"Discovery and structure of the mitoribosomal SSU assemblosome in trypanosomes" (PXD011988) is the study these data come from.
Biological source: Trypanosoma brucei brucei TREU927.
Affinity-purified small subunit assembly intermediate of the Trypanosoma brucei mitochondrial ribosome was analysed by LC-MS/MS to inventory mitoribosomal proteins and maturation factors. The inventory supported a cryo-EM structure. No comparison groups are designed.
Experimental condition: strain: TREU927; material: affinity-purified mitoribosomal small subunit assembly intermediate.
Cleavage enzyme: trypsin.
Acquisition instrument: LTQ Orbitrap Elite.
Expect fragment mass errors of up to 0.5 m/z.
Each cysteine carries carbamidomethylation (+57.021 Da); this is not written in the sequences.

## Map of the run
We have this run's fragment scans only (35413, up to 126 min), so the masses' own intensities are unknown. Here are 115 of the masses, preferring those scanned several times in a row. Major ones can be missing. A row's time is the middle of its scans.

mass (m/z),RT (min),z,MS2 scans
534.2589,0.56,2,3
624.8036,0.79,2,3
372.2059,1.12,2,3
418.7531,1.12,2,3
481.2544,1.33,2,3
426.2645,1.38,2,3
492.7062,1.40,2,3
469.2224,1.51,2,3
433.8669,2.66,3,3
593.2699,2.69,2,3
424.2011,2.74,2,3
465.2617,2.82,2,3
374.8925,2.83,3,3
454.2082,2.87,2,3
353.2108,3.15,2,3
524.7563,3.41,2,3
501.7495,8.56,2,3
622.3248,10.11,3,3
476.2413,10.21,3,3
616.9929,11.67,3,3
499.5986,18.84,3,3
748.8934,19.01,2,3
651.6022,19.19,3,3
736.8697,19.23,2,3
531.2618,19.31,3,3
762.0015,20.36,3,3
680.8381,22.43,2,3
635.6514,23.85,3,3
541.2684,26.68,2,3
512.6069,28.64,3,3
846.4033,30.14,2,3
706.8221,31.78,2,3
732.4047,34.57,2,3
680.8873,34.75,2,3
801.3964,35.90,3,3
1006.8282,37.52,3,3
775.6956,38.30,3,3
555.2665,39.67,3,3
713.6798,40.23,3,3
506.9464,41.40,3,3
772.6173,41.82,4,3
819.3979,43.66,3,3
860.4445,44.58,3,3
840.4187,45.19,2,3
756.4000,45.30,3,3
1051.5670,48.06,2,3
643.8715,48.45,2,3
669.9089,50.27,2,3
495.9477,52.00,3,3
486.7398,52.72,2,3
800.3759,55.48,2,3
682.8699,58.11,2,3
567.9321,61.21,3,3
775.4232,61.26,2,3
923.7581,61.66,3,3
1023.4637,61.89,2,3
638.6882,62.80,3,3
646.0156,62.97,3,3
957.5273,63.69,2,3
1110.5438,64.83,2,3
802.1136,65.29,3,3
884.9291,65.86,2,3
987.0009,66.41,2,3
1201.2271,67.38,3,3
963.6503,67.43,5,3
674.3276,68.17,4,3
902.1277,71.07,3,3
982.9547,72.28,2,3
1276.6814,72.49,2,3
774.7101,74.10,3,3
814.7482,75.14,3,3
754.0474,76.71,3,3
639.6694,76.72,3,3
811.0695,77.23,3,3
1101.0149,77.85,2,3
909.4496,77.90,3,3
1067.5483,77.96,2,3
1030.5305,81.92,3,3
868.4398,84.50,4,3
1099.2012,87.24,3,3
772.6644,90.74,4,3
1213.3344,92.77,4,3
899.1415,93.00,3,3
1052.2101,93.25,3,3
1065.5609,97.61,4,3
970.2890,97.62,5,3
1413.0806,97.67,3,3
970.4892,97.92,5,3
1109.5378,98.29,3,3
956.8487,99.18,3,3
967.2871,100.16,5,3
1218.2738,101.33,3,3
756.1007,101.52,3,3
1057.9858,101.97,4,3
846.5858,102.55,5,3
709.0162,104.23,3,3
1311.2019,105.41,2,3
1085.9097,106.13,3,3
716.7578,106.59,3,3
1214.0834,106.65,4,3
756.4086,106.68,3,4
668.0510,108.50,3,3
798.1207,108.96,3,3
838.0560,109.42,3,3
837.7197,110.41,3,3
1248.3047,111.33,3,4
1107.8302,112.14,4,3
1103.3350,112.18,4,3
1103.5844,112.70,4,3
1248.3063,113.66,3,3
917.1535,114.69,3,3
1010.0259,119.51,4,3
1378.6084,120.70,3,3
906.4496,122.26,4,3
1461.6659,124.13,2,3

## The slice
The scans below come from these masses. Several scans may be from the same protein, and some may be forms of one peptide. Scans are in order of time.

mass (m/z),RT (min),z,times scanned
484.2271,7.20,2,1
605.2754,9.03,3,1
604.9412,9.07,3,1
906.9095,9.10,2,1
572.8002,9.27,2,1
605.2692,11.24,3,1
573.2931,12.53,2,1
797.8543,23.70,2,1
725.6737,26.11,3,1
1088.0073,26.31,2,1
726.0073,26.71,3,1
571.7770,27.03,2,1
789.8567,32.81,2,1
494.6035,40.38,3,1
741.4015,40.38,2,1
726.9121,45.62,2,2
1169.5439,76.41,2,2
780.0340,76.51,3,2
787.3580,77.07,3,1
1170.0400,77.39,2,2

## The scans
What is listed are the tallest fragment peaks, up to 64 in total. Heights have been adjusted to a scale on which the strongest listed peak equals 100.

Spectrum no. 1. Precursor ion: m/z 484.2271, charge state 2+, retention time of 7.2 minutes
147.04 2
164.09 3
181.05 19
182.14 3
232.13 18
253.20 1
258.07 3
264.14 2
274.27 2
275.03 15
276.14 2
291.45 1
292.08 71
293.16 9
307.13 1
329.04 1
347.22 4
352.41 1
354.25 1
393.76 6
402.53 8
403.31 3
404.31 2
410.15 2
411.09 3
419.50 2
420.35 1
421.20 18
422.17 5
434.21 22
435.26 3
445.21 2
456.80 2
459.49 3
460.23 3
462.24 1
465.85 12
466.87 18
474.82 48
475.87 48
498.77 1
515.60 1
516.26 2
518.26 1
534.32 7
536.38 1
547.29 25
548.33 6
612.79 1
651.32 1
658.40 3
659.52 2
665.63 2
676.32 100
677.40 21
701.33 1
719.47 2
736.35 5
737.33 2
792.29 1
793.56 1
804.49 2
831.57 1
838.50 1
Best hit: YQELSDGR
Est. probability: 99%
Other contenders: -
From: Uncharacterized protein (Tb08.28L1.130, Q57YZ6)
Fragment matches: y2 (232.13) | y3 (347.22) | y4 (434.21) | y5 (547.29) | y6 (676.32) | y7 (804.49) | b2 (292.08) | b3 (421.20) | b4 (534.32) | b6 (736.35) | y6-H2O (658.40) | b2-NH3 (275.03) | b4-H2O (516.26) | a2 (264.14) | p-H2O++ (474.82) | b3 isotope (422.17) | y4 isotope (435.26) | y5 isotope (548.33) | y6 isotope (677.40) | b6 isotope (737.33)

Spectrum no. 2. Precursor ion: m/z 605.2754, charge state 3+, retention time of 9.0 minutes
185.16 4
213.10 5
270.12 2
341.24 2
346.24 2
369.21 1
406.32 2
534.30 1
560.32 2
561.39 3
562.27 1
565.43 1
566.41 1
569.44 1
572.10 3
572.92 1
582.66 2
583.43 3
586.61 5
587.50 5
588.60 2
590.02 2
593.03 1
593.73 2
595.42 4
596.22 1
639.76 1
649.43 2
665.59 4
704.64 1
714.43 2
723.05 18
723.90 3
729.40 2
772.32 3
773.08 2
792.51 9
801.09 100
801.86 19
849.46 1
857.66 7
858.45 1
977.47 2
Best hit: VLGVDAEHNNDNESSGR at M+1
Est. probability: 99%
Other contenders: -
From: Uncharacterized protein (Tb08.28L1.130, Q57YZ6)
Fragment matches: y12++ (665.59) | y13++ (723.05) | y14++ (772.32) | y15++ (801.09) | y16++ (857.66) | y16+++ (572.10) | b2 (213.10) | b11++ (582.66)

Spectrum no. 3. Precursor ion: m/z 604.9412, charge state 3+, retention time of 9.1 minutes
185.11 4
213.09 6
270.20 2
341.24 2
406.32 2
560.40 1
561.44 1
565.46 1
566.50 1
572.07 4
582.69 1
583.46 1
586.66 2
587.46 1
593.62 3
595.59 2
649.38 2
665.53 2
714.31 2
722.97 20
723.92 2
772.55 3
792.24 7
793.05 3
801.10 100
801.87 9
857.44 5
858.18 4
Best hit: VLGVDAEHNNDNESSGR
Est. probability: 99%
Other contenders: -
From: Uncharacterized protein (Tb08.28L1.130, Q57YZ6)
Fragment matches: y4 (406.32) | y13++ (722.97) | y14++ (772.55) | y15++ (801.10) | y16++ (857.44) | y16+++ (572.07) | b2 (213.09) | b3 (270.20)

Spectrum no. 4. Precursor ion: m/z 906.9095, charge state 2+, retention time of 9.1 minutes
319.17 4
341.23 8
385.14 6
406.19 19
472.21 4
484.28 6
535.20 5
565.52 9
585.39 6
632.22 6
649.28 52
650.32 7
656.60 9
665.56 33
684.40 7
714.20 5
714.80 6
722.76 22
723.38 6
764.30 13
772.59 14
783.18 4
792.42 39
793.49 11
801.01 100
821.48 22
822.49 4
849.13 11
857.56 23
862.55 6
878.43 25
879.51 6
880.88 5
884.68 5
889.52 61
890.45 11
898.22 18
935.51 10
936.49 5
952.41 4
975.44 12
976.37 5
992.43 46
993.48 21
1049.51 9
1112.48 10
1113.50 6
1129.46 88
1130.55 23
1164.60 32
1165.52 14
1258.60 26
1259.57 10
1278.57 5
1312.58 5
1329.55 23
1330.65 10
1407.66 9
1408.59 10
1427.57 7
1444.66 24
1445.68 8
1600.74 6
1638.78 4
The same neutral mass as scan 3, in a different charge state and at about the same time. The peaks in common include that scan's y4, y13++, y14++, y15++ and y16++.
Best hit: VLGVDAEHNNDNESSGR
Est. probability: 99%
Other contenders: -
From: Uncharacterized protein (Tb08.28L1.130, Q57YZ6)
Fragment matches: y3 (319.17) | y4 (406.19) | y5 (535.20) | y6 (649.28) | y7 (764.30) | y8 (878.43) | y9 (992.43) | y10 (1129.46) | y10++ (565.52) | y11 (1258.60) | y12 (1329.55) | y12++ (665.56) | y13 (1444.66) | y13++ (722.76) | y14++ (772.59) | y15 (1600.74) | y15++ (801.01) | y16++ (857.56) | b5 (484.28) | b7 (684.40) | b8 (821.48) | b9 (935.51) | b10 (1049.51) | b11 (1164.60) | b12 (1278.57) | b13 (1407.66) | b16 (1638.78) | y6-NH3 (632.22) | y9-NH3 (975.44) | y10-NH3 (1112.48) | y12-NH3 (1312.58) | y13-NH3 (1427.57) | a4 (341.23) | p-H2O++ (898.22) | y6 isotope (650.32) | b8 isotope (822.49) | y8 isotope (879.51) | b9 isotope (936.49) | y9-NH3 isotope (976.37) | y9 isotope (993.48) | y10-NH3 isotope (1113.50) | y10 isotope (1130.55) | b11 isotope (1165.52) | y11 isotope (1259.57) | y12 isotope (1330.65) | b13 isotope (1408.59) | y13 isotope (1445.68)

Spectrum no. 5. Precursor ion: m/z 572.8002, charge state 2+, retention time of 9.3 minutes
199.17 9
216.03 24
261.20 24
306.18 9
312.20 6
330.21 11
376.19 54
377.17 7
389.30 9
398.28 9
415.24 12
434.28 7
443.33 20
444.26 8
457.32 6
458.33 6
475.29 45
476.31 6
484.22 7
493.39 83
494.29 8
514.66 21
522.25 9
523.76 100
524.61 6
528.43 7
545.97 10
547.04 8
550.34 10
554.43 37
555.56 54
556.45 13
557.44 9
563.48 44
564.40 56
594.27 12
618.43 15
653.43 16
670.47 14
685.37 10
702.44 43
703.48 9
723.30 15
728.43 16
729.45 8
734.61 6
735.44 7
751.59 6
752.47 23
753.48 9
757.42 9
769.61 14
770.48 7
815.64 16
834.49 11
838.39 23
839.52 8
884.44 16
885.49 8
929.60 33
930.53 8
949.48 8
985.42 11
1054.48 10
Best hit: TNNLQVVDNK
Est. probability: 99%
Other contenders: -
From: Uncharacterized protein (Tb08.28L1.130, Q57YZ6)
Fragment matches: y2 (261.20) | y3 (376.19) | y4 (475.29) | y6 (702.44) | y7 (815.64) | y8 (929.60) | b2 (216.03) | b3 (330.21) | b4 (443.33) | b6 (670.47) | b7 (769.61) | b8 (884.44) | y4-H2O (457.32) | y4-NH3 (458.33) | y6-NH3 (685.37) | b2-NH3 (199.17) | b3-H2O (312.20) | b6-NH3 (653.43) | b7-H2O (751.59) | b7-NH3 (752.47) | a4 (415.24) | p-H2O++ (563.48) | y3 isotope (377.17) | b4 isotope (444.26) | y4 isotope (476.31) | y6 isotope (703.48) | b7-NH3 isotope (753.48) | b7 isotope (770.48) | b8 isotope (885.49) | y8 isotope (930.53)

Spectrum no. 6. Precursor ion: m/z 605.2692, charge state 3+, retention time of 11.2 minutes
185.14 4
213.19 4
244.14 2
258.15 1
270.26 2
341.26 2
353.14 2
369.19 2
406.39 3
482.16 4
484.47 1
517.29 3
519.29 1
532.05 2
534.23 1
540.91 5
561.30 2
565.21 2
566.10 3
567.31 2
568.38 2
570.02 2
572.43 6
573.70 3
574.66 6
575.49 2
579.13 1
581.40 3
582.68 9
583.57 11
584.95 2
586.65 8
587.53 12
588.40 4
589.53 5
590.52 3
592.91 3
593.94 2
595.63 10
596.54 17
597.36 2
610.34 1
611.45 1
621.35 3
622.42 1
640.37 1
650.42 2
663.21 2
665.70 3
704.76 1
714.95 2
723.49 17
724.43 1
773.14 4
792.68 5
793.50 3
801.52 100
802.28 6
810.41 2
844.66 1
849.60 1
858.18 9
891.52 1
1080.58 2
Against scan 3, this peptide measures about 0.98 Da heavier. The peaks in common include scan 3's b2, y4 and y15++.
Best hit: VLGVDAEHNNDN(deam)ESSGR
Est. probability: 80%
Other contenders: VLGVDAEHN(deam)NDNESSGR (prob. 10%); VLGVDAEHNN(deam)DNESSGR (prob. 5%)
Localization is not certain.
From: Uncharacterized protein (Tb08.28L1.130, Q57YZ6)
Fragment matches (best match): y4 (406.39) | y12++ (665.70) | y13++ (723.49) | y14++ (773.14) | y15++ (801.52) | y16++ (858.18) | b2 (213.19) | b11++ (582.68) | y5-H2O (517.29) | a4 (341.26)

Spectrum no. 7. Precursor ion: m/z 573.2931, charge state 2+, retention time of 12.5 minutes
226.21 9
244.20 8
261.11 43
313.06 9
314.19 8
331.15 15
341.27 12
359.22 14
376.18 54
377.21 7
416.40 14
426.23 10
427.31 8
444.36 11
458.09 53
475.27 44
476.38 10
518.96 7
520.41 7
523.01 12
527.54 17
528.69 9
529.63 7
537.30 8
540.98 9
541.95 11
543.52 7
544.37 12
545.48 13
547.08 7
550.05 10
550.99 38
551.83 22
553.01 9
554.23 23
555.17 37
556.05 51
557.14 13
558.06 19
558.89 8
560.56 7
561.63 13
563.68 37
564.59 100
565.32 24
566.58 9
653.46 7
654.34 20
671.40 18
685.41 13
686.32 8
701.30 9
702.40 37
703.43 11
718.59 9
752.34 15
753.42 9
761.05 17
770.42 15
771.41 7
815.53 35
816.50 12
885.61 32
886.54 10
Relative to scan 5, the neutral mass is about 0.99 Da heavier. Shared peaks include scan 5's y2, y3, y4, y6 and y7.
Best hit: TN(deam)NLQVVDNK
Est. probability: 85%
Other contenders: TNN(deam)LQVVDNK (prob. 15%)
Localization is not certain.
From: Uncharacterized protein (Tb08.28L1.130, Q57YZ6)
Fragment matches (best match): y2 (261.11) | y3 (376.18) | y4 (475.27) | y6 (702.40) | y7 (815.53) | y9++ (523.01) | b3 (331.15) | b4 (444.36) | b6 (671.40) | b7 (770.42) | y2-NH3 (244.20) | y3-NH3 (359.22) | y6-NH3 (685.41) | b3-H2O (313.06) | b4-H2O (426.23) | b5-H2O (554.23) | b6-H2O (653.46) | b6-NH3 (654.34) | b7-H2O (752.34) | p-H2O++ (564.59) | y3 isotope (377.21) | y4 isotope (476.38) | y6-NH3 isotope (686.32) | y6 isotope (703.43) | b7 isotope (771.41) | y7 isotope (816.50)

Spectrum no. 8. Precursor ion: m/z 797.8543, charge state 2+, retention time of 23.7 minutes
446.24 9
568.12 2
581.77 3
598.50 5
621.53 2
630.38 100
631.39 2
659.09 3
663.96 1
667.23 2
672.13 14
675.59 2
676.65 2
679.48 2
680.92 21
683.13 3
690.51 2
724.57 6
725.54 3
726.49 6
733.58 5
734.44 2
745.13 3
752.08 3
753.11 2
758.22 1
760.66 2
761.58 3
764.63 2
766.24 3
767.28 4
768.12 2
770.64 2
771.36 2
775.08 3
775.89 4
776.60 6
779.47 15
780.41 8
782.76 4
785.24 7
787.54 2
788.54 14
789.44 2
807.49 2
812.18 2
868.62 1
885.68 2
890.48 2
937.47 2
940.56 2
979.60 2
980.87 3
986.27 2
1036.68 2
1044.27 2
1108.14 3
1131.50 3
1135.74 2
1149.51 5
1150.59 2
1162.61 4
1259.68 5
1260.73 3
Best hit: SFTPPEEDM(ox)VPSSR
Est. probability: 90%
Other contenders: -
From: Uncharacterized protein (Tb08.28L1.130, Q57YZ6)
Fragment matches: y4 (446.24) | y10 (1162.61) | y10++ (581.77) | y11 (1259.68) | y11++ (630.38) | y12++ (680.92) | b7 (788.54) | b10 (1149.51) | y12-H2O++ (672.13) | b10-H2O (1131.50) | b10 isotope (1150.59) | y11 isotope (1260.73)

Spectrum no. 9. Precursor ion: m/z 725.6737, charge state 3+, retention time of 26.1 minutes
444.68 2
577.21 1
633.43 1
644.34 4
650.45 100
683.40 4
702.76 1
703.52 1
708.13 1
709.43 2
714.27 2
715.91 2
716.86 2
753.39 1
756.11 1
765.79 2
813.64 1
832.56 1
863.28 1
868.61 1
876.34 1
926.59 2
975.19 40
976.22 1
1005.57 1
Best hit: LLPTSSDWEKGESQEDEPK
Est. probability: 90%
Other contenders: -
From: Uncharacterized protein (Tb08.28L1.130, Q57YZ6)
Fragment matches: y17++ (975.19) | y17+++ (650.45) | b7 (714.27)

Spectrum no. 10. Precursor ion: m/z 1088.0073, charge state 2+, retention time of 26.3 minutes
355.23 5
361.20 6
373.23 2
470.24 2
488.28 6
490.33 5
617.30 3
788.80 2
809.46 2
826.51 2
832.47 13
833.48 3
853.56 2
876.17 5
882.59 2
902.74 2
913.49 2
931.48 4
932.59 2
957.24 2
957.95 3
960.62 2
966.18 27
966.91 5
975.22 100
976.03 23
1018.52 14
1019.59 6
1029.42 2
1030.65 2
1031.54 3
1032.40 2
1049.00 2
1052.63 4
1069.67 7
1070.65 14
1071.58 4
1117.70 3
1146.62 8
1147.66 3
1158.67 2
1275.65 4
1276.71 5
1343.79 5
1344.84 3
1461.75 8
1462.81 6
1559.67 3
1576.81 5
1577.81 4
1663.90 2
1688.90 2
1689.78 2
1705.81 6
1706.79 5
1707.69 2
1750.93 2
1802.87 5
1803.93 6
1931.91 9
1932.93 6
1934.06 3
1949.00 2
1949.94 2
Best hit: LLPTSSDWEKGESQEDEPK
Est. probability: 99%
Other contenders: -
From: Uncharacterized protein (Tb08.28L1.130, Q57YZ6)
Fragment matches: y3 (373.23) | y4 (488.28) | y5 (617.30) | y7 (832.47) | y9 (1018.52) | y10 (1146.62) | y11 (1275.65) | y12 (1461.75) | y13 (1576.81) | y15++ (876.17) | y17++ (975.22) | y18++ (1031.54) | b12 (1343.79) | b16 (1802.87) | b17 (1931.91) | y3-H2O (355.23) | y13-NH3 (1559.67) | y17-H2O++ (966.18) | b8-H2O (882.59) | y7 isotope (833.48) | y9 isotope (1019.59) | y10 isotope (1147.66) | b12 isotope (1344.84) | y12 isotope (1462.81) | y13 isotope (1577.81) | b16 isotope (1803.93) | b17 isotope (1932.93)

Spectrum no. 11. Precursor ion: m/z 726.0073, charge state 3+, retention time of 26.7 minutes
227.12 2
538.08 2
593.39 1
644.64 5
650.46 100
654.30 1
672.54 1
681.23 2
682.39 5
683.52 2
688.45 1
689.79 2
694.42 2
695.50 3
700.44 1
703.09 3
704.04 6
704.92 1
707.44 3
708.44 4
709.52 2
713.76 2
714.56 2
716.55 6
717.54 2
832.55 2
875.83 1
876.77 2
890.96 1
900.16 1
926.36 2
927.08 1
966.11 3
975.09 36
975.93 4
Best hit: LLPTSSDWEKGESQEDEPK at M+1
Est. probability: 90%
Other contenders: -
From: Uncharacterized protein (Tb08.28L1.130, Q57YZ6)
Fragment matches: y17++ (975.09) | y17+++ (650.46) | y17-H2O++ (966.11)

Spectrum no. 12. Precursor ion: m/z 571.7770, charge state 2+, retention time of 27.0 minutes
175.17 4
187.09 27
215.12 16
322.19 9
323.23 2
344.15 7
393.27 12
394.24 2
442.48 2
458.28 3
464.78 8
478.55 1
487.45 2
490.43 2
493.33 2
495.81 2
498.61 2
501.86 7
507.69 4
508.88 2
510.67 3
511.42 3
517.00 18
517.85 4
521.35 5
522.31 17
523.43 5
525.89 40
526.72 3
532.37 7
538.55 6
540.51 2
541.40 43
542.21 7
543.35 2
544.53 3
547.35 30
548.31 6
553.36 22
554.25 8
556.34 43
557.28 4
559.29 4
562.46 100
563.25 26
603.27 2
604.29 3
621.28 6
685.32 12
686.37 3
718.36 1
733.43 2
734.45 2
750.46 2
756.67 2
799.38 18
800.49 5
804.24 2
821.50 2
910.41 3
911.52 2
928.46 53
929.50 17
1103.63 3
Best hit: TLENYEAFR
Est. probability: 99%
Other contenders: -
From: Uncharacterized protein (Tb08.28L1.130, Q57YZ6)
Fragment matches: y1 (175.17) | y2 (322.19) | y3 (393.27) | y4 (522.31) | y5 (685.32) | y6 (799.38) | y7 (928.46) | y7++ (464.78) | y8++ (521.35) | b2 (215.12) | b3 (344.15) | b4 (458.28) | b5 (621.28) | b6 (750.46) | y7-H2O (910.41) | b5-H2O (603.27) | b5-NH3 (604.29) | b6-NH3 (733.43) | a2 (187.09) | p-H2O++ (562.46) | y3 isotope (394.24) | y4 isotope (523.43) | y5 isotope (686.37) | y6 isotope (800.49) | y7 isotope (929.50)

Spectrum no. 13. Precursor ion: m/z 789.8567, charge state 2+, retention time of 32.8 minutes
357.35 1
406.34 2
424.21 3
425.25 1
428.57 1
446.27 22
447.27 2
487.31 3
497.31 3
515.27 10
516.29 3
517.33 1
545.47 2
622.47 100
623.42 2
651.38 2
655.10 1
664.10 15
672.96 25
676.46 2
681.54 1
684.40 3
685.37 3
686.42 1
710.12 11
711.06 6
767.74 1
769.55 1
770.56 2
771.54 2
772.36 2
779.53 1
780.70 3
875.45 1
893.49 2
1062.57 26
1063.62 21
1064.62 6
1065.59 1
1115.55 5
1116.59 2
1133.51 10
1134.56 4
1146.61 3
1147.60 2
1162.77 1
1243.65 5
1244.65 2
Against scan 8, this peptide measures about 16.00 Da lighter. Recurring here: that scan's y4. Moved by the same mass, divided by the ion's charge: scan 8's b10 to 1133.51, y10 to 1146.61, y11 to 1243.65, y11++ to 622.47, y12++ to 672.96.
Best hit: SFTPPEEDMVPSSR
Est. probability: 90%
Other contenders: -
From: Uncharacterized protein (Tb08.28L1.130, Q57YZ6)
Fragment matches: y4 (446.27) | y10 (1146.61) | y11 (1243.65) | y11++ (622.47) | y12++ (672.96) | b10 (1133.51) | y12-H2O++ (664.10) | b10-H2O (1115.55) | y4 isotope (447.27) | b10-H2O isotope (1116.59) | b10 isotope (1134.56) | y10 isotope (1147.60) | y11 isotope (1244.65)

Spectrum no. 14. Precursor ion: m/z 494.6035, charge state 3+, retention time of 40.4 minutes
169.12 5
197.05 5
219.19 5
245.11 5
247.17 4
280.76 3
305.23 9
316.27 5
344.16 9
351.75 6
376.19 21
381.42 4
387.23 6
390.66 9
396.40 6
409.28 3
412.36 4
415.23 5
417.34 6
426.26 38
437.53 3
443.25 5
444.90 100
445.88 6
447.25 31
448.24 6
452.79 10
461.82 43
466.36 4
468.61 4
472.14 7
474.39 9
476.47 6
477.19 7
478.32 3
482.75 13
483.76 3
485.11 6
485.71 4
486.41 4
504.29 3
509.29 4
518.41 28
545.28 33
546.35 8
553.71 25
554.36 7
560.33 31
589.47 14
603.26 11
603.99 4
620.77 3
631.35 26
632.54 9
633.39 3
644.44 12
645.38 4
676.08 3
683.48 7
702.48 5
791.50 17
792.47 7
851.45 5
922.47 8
Best hit: EHSLLEAAALAASAK
Est. probability: 99%
Other contenders: -
From: Uncharacterized protein (Tb08.28L1.130, Q57YZ6)
Fragment matches: y3 (305.23) | y4 (376.19) | y5 (447.25) | y6 (560.33) | y7 (631.35) | y7++ (316.27) | y8 (702.48) | y8++ (351.75) | y9++ (387.23) | b7++ (390.66) | b8 (851.45) | b8++ (426.26) | b9 (922.47) | b9++ (461.82) | b10++ (518.41) | b11++ (553.71) | b12++ (589.47) | b9-H2O++ (452.79) | b11-H2O++ or b11-NH3++ (545.28) | y5 isotope (448.24) | y7 isotope (632.54)

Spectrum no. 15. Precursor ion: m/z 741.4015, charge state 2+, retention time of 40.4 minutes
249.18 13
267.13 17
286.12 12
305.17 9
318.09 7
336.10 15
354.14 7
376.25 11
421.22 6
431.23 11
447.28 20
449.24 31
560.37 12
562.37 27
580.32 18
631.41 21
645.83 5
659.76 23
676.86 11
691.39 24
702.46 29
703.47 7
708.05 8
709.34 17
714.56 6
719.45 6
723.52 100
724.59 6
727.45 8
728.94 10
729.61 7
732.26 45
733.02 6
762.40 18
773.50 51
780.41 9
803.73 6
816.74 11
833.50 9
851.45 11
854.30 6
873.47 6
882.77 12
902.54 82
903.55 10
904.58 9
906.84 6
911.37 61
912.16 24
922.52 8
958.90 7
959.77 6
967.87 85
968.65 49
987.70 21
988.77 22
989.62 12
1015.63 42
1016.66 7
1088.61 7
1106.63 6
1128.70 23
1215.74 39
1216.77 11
The same neutral mass as scan 14, in a different charge state and at about the same time. Shared peaks include that scan's b8, b9, y3, y4, y5, y6, y7 and y8.
Best hit: EHSLLEAAALAASAK
Est. probability: 99%
Other contenders: -
From: Uncharacterized protein (Tb08.28L1.130, Q57YZ6)
Fragment matches: y3 (305.17) | y4 (376.25) | y5 (447.28) | y6 (560.37) | y7 (631.41) | y8 (702.46) | y9 (773.50) | y10 (902.54) | y11 (1015.63) | y12 (1128.70) | y13 (1215.74) | y14++ (676.86) | b2 (267.13) | b3 (354.14) | b5 (580.32) | b6 (709.34) | b7 (780.41) | b8 (851.45) | b9 (922.52) | b11 (1106.63) | b2-H2O (249.18) | b3-H2O (336.10) | b4-H2O (449.24) | b5-H2O (562.37) | b6-H2O (691.39) | b7-H2O (762.40) | b8-H2O (833.50) | b11-H2O (1088.61) | p-H2O++ (732.26) | y8 isotope (703.47) | y10 isotope (903.55) | y11 isotope (1016.66) | y13 isotope (1216.77)

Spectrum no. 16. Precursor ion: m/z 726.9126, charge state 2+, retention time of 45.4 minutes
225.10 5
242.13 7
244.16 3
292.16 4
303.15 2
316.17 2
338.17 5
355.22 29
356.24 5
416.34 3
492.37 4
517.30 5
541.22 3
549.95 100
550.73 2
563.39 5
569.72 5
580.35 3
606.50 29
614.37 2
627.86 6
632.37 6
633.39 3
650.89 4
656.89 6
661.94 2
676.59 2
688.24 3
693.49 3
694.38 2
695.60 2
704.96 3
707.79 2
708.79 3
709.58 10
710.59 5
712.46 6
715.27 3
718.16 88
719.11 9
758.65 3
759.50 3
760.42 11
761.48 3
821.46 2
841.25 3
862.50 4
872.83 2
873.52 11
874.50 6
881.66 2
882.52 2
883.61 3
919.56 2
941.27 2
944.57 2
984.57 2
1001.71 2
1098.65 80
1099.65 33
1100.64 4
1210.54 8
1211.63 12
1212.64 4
Best hit: QLLPGALQDTLQR
Est. probability: 99%
Other contenders: -
From: Uncharacterized protein (Tb08.28L1.130, Q57YZ6)
Fragment matches: y2 (303.15) | y3 (416.34) | y4 (517.30) | y5 (632.37) | y6 (760.42) | y7 (873.52) | y8 (944.57) | y10 (1098.65) | y10++ (549.95) | y11 (1211.63) | y11++ (606.50) | b2 (242.13) | b3 (355.22) | b6 (580.35) | b7 (693.49) | b8 (821.46) | y5-H2O (614.37) | y9-NH3 (984.57) | b2-NH3 (225.10) | b3-NH3 (338.17) | b6-NH3 (563.39) | b9-NH3 (919.56) | p-H2O++ (718.16) | b3 isotope (356.24) | y5 isotope (633.39) | y6 isotope (761.48) | y7 isotope (874.50) | y10 isotope (1099.65) | y11 isotope (1212.64)

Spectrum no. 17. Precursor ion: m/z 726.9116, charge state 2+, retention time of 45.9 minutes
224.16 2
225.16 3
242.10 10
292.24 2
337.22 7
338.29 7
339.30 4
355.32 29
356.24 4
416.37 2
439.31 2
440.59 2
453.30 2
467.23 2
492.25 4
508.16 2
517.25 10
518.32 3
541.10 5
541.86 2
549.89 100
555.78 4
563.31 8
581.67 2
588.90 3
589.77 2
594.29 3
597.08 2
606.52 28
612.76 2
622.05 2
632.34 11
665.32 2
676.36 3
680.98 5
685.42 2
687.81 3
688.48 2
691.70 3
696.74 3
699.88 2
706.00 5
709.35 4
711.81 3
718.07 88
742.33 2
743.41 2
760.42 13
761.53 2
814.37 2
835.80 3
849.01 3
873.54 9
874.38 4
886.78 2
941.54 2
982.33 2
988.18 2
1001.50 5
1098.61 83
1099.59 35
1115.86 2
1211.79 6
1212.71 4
The same precursor as scan 16 and at about the same time. Shared peaks include that scan's y4, y5, y6, y7, y10, y10++, y11 and y11++.
Best hit: QLLPGALQDTLQR
Est. probability: 99%
Other contenders: -
From: Uncharacterized protein (Tb08.28L1.130, Q57YZ6)
Fragment matches: y3 (416.37) | y4 (517.25) | y5 (632.34) | y6 (760.42) | y7 (873.54) | y9 (1001.50) | y10 (1098.61) | y10++ (549.89) | y11 (1211.79) | y11++ (606.52) | b2 (242.10) | b3 (355.32) | y6-NH3 (743.41) | b2-H2O (224.16) | b2-NH3 (225.16) | b3-H2O (337.22) | b3-NH3 (338.29) | b6-NH3 (563.31) | b7-NH3 (676.36) | p-H2O++ (718.07) | b3 isotope (356.24) | y4 isotope (518.32) | y6 isotope (761.53) | y7 isotope (874.38) | y10 isotope (1099.59) | y11 isotope (1212.71)

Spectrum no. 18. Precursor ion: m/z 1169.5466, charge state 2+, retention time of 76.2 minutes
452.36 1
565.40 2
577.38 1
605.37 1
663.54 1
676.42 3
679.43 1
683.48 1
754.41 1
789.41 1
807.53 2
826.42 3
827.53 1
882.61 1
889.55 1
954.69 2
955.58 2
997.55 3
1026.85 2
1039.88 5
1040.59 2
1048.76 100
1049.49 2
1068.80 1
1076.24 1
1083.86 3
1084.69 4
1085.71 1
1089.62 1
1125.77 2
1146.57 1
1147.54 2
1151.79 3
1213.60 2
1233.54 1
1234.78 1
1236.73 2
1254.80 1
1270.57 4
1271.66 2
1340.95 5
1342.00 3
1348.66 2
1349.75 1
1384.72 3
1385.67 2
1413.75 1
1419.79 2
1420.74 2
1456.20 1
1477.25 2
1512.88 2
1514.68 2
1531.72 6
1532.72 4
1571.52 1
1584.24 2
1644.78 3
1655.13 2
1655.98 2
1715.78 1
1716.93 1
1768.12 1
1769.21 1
Best hit: ELPPWAIFNGEEEFNMTTGR
Est. probability: 99%
Other contenders: -
From: Uncharacterized protein (Tb08.28L1.130, Q57YZ6)
Fragment matches: y5 (565.40) | y6 (679.43) | y7 (826.42) | y9 (1084.69) | y11 (1270.57) | y12 (1384.72) | y13 (1531.72) | y14 (1644.78) | y18++ (1048.76) | b7 (807.53) | y13-NH3 (1514.68) | b6-H2O (676.42) | y7 isotope (827.53) | y9 isotope (1085.71) | y11 isotope (1271.66) | y12 isotope (1385.67) | y13 isotope (1532.72)

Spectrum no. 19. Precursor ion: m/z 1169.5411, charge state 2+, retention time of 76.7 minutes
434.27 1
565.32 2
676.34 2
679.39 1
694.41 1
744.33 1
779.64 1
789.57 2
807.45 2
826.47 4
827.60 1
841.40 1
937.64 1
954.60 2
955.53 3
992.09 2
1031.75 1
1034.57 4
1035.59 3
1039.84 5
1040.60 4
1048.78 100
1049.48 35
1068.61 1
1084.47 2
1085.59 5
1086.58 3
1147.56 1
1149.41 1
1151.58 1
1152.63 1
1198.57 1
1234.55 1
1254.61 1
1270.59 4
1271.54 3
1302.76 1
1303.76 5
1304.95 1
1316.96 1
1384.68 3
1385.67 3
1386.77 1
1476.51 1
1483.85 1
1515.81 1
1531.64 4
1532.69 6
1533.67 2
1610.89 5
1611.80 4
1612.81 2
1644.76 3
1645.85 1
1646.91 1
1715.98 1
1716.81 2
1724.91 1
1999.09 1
The same precursor as scan 18. Shared peaks include scan 18's y6, y7, y9, y11, y12, y13, y14 and y18++.
Best hit: ELPPWAIFNGEEEFNMTTGR
Est. probability: 99%
Other contenders: -
From: Uncharacterized protein (Tb08.28L1.130, Q57YZ6)
Fragment matches: y4 (434.27) | y5 (565.32) | y6 (679.39) | y7 (826.47) | y8 (955.53) | y9 (1084.47) | y11 (1270.59) | y12 (1384.68) | y13 (1531.64) | y14 (1644.76) | y18++ (1048.78) | b6 (694.41) | b7 (807.45) | b8 (954.60) | b9 (1068.61) | b6-H2O (676.34) | y7 isotope (827.60) | y11 isotope (1271.54) | y12 isotope (1385.67) | y14 isotope (1645.85)

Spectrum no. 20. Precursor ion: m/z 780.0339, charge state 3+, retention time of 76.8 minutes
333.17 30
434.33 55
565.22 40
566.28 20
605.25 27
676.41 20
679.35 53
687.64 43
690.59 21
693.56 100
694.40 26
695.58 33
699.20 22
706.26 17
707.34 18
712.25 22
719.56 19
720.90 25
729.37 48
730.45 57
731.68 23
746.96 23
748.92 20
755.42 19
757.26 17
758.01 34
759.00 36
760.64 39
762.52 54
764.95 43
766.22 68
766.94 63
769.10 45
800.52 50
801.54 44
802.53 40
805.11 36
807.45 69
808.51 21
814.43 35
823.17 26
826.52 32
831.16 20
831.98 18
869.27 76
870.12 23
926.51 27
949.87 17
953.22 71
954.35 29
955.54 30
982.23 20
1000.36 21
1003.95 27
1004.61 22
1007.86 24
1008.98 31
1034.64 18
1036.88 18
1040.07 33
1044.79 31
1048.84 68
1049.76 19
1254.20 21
The same neutral mass as scan 18, in a different charge state. Recurring here: that scan's b7, y5, y6, y7 and y18++.
Best hit: ELPPWAIFNGEEEFNMTTGR
Est. probability: 99%
Other contenders: -
From: Uncharacterized protein (Tb08.28L1.130, Q57YZ6)
Fragment matches: y3 (333.17) | y4 (434.33) | y5 (565.22) | y6 (679.35) | y7 (826.52) | y8 (955.54) | y13++ (766.22) | y14++ (823.17) | y17++ (1000.36) | y18++ (1048.84) | b7 (807.45) | b16++ (953.22) | b17++ (1003.95) | b5-H2O (605.25) | b6-H2O (676.41) | a8 (926.51) | b13++ or y13-H2O++ (757.26) | b7 isotope (808.51)

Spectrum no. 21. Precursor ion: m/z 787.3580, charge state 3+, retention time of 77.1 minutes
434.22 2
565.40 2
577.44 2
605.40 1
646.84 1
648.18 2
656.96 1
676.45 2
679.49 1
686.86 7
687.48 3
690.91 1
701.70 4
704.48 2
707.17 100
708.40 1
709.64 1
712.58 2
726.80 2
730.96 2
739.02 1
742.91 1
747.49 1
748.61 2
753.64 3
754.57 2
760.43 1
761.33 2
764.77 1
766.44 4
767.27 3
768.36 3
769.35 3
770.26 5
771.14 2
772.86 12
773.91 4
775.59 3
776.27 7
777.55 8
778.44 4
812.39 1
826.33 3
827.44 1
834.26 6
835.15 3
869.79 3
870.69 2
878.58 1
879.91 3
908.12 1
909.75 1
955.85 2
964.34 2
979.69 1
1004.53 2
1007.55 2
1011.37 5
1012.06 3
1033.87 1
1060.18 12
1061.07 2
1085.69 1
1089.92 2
Best hit: ELPPWAIFNGEEEFNMTTGR + a sodium ion in place of a proton (+21.982 Da) (site open)
Est. probability: 40%
Other contenders: -
From: Uncharacterized protein (Tb08.28L1.130, Q57YZ6), if the peptide is right
Fragment matches: y4 (434.22) | y7 (826.33) | y13++ (777.55) | y7 isotope (827.44)

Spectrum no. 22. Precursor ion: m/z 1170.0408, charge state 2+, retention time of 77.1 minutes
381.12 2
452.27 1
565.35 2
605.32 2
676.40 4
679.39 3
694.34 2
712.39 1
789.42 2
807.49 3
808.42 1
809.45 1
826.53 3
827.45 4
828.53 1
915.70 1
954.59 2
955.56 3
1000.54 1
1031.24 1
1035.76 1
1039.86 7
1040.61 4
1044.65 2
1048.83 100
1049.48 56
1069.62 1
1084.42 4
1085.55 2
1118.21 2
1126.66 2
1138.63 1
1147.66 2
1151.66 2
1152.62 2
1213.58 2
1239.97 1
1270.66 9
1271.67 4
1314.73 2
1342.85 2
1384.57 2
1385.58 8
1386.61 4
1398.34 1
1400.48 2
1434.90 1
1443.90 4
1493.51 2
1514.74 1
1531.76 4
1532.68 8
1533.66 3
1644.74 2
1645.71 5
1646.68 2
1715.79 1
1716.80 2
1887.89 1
Compared with scan 20, this peptide measures about 0.99 Da heavier. Shared peaks include scan 20's b7, y5, y6, y7, y8 and y18++.
Best hit: ELPPWAIFN(deam)GEEEFNMTTGR
Est. probability: 99%
Other contenders: -
From: Uncharacterized protein (Tb08.28L1.130, Q57YZ6)
Fragment matches: y5 (565.35) | y6 (679.39) | y7 (826.53) | y8 (955.56) | y9 (1084.42) | y11 (1270.66) | y12 (1385.58) | y13 (1532.68) | y14 (1645.71) | y18++ (1048.83) | b6 (694.34) | b7 (807.49) | b8 (954.59) | b10 (1126.66) | b6-H2O (676.40) | y9 isotope (1085.55) | y11 isotope (1271.67) | y12 isotope (1386.61) | y13 isotope (1533.66) | y14 isotope (1646.68)

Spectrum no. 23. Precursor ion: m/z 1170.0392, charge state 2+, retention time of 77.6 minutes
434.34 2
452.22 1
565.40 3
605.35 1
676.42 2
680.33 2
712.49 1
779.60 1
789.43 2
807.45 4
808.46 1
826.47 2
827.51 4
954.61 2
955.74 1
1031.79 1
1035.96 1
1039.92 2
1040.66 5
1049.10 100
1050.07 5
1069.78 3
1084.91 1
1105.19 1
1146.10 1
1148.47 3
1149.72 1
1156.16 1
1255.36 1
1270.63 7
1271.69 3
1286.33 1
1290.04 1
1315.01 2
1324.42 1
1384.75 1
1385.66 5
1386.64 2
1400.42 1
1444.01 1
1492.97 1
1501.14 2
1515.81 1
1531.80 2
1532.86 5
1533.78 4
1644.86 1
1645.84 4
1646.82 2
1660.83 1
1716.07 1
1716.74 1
Same precursor as scan 22. Shared peaks include that scan's b8, y5, y7, y11, y12, y13, y14 and y18++.
Best hit: ELPPWAIFN(deam)GEEEFNMTTGR
Est. probability: 98%
Other contenders: -
From: Uncharacterized protein (Tb08.28L1.130, Q57YZ6)
Fragment matches: y4 (434.34) | y5 (565.40) | y7 (826.47) | y11 (1270.63) | y12 (1385.66) | y13 (1532.86) | y14 (1645.84) | y18++ (1049.10) | b7 (807.45) | b8 (954.61) | b9 (1069.78) | b12 (1384.75) | b14 (1660.83) | b6-H2O (676.42) | b7-H2O (789.43) | b8 isotope (955.74) | y11 isotope (1271.69) | y12 isotope (1386.64) | y13 isotope (1533.78) | y14 isotope (1646.82)

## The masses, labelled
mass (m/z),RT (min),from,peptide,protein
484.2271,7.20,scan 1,YQELSDGR,Tb08.28L1.130
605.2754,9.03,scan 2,VLGVDAEHNNDNESSGR at M+1,Tb08.28L1.130
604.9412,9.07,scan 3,VLGVDAEHNNDNESSGR,Tb08.28L1.130
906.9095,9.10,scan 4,VLGVDAEHNNDNESSGR,Tb08.28L1.130
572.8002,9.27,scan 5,TNNLQVVDNK,Tb08.28L1.130
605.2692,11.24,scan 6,VLGVDAEHNNDN(deam)ESSGR (site uncertain),Tb08.28L1.130
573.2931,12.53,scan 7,TN(deam)NLQVVDNK (site uncertain),Tb08.28L1.130
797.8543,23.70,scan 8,SFTPPEEDM(ox)VPSSR,Tb08.28L1.130
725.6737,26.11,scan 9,LLPTSSDWEKGESQEDEPK,Tb08.28L1.130
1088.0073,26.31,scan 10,LLPTSSDWEKGESQEDEPK,Tb08.28L1.130
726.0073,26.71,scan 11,LLPTSSDWEKGESQEDEPK at M+1,Tb08.28L1.130
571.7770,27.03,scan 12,TLENYEAFR,Tb08.28L1.130
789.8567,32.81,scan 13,SFTPPEEDMVPSSR,Tb08.28L1.130
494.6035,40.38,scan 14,EHSLLEAAALAASAK,Tb08.28L1.130
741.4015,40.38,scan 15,EHSLLEAAALAASAK,Tb08.28L1.130
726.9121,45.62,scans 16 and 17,QLLPGALQDTLQR,Tb08.28L1.130
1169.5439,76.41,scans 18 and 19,ELPPWAIFNGEEEFNMTTGR,Tb08.28L1.130
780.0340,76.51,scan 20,ELPPWAIFNGEEEFNMTTGR,Tb08.28L1.130
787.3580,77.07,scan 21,"ELPPWAIFNGEEEFNMTTGR and a sodium ion in place of a proton (+21.982 Da), position not fixed by the fragments (only a guess)","Tb08.28L1.130, if the peptide is right"
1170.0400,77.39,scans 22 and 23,ELPPWAIFN(deam)GEEEFNMTTGR,Tb08.28L1.130

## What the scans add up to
- Scans 1, 2, 3, 4, 5, 6, 7, 8, 9, 10, 11, 12, 13, 14, 15, 16, 17, 18, 19, 20, 22 and 23: 9 peptides of Uncharacterized protein (Tb08.28L1.130, Q57YZ6). These scans cover residues 524-532, 538-547, 574-658, 667-674 and 692-704 of its 796 residues. Scan 21 may belong here too.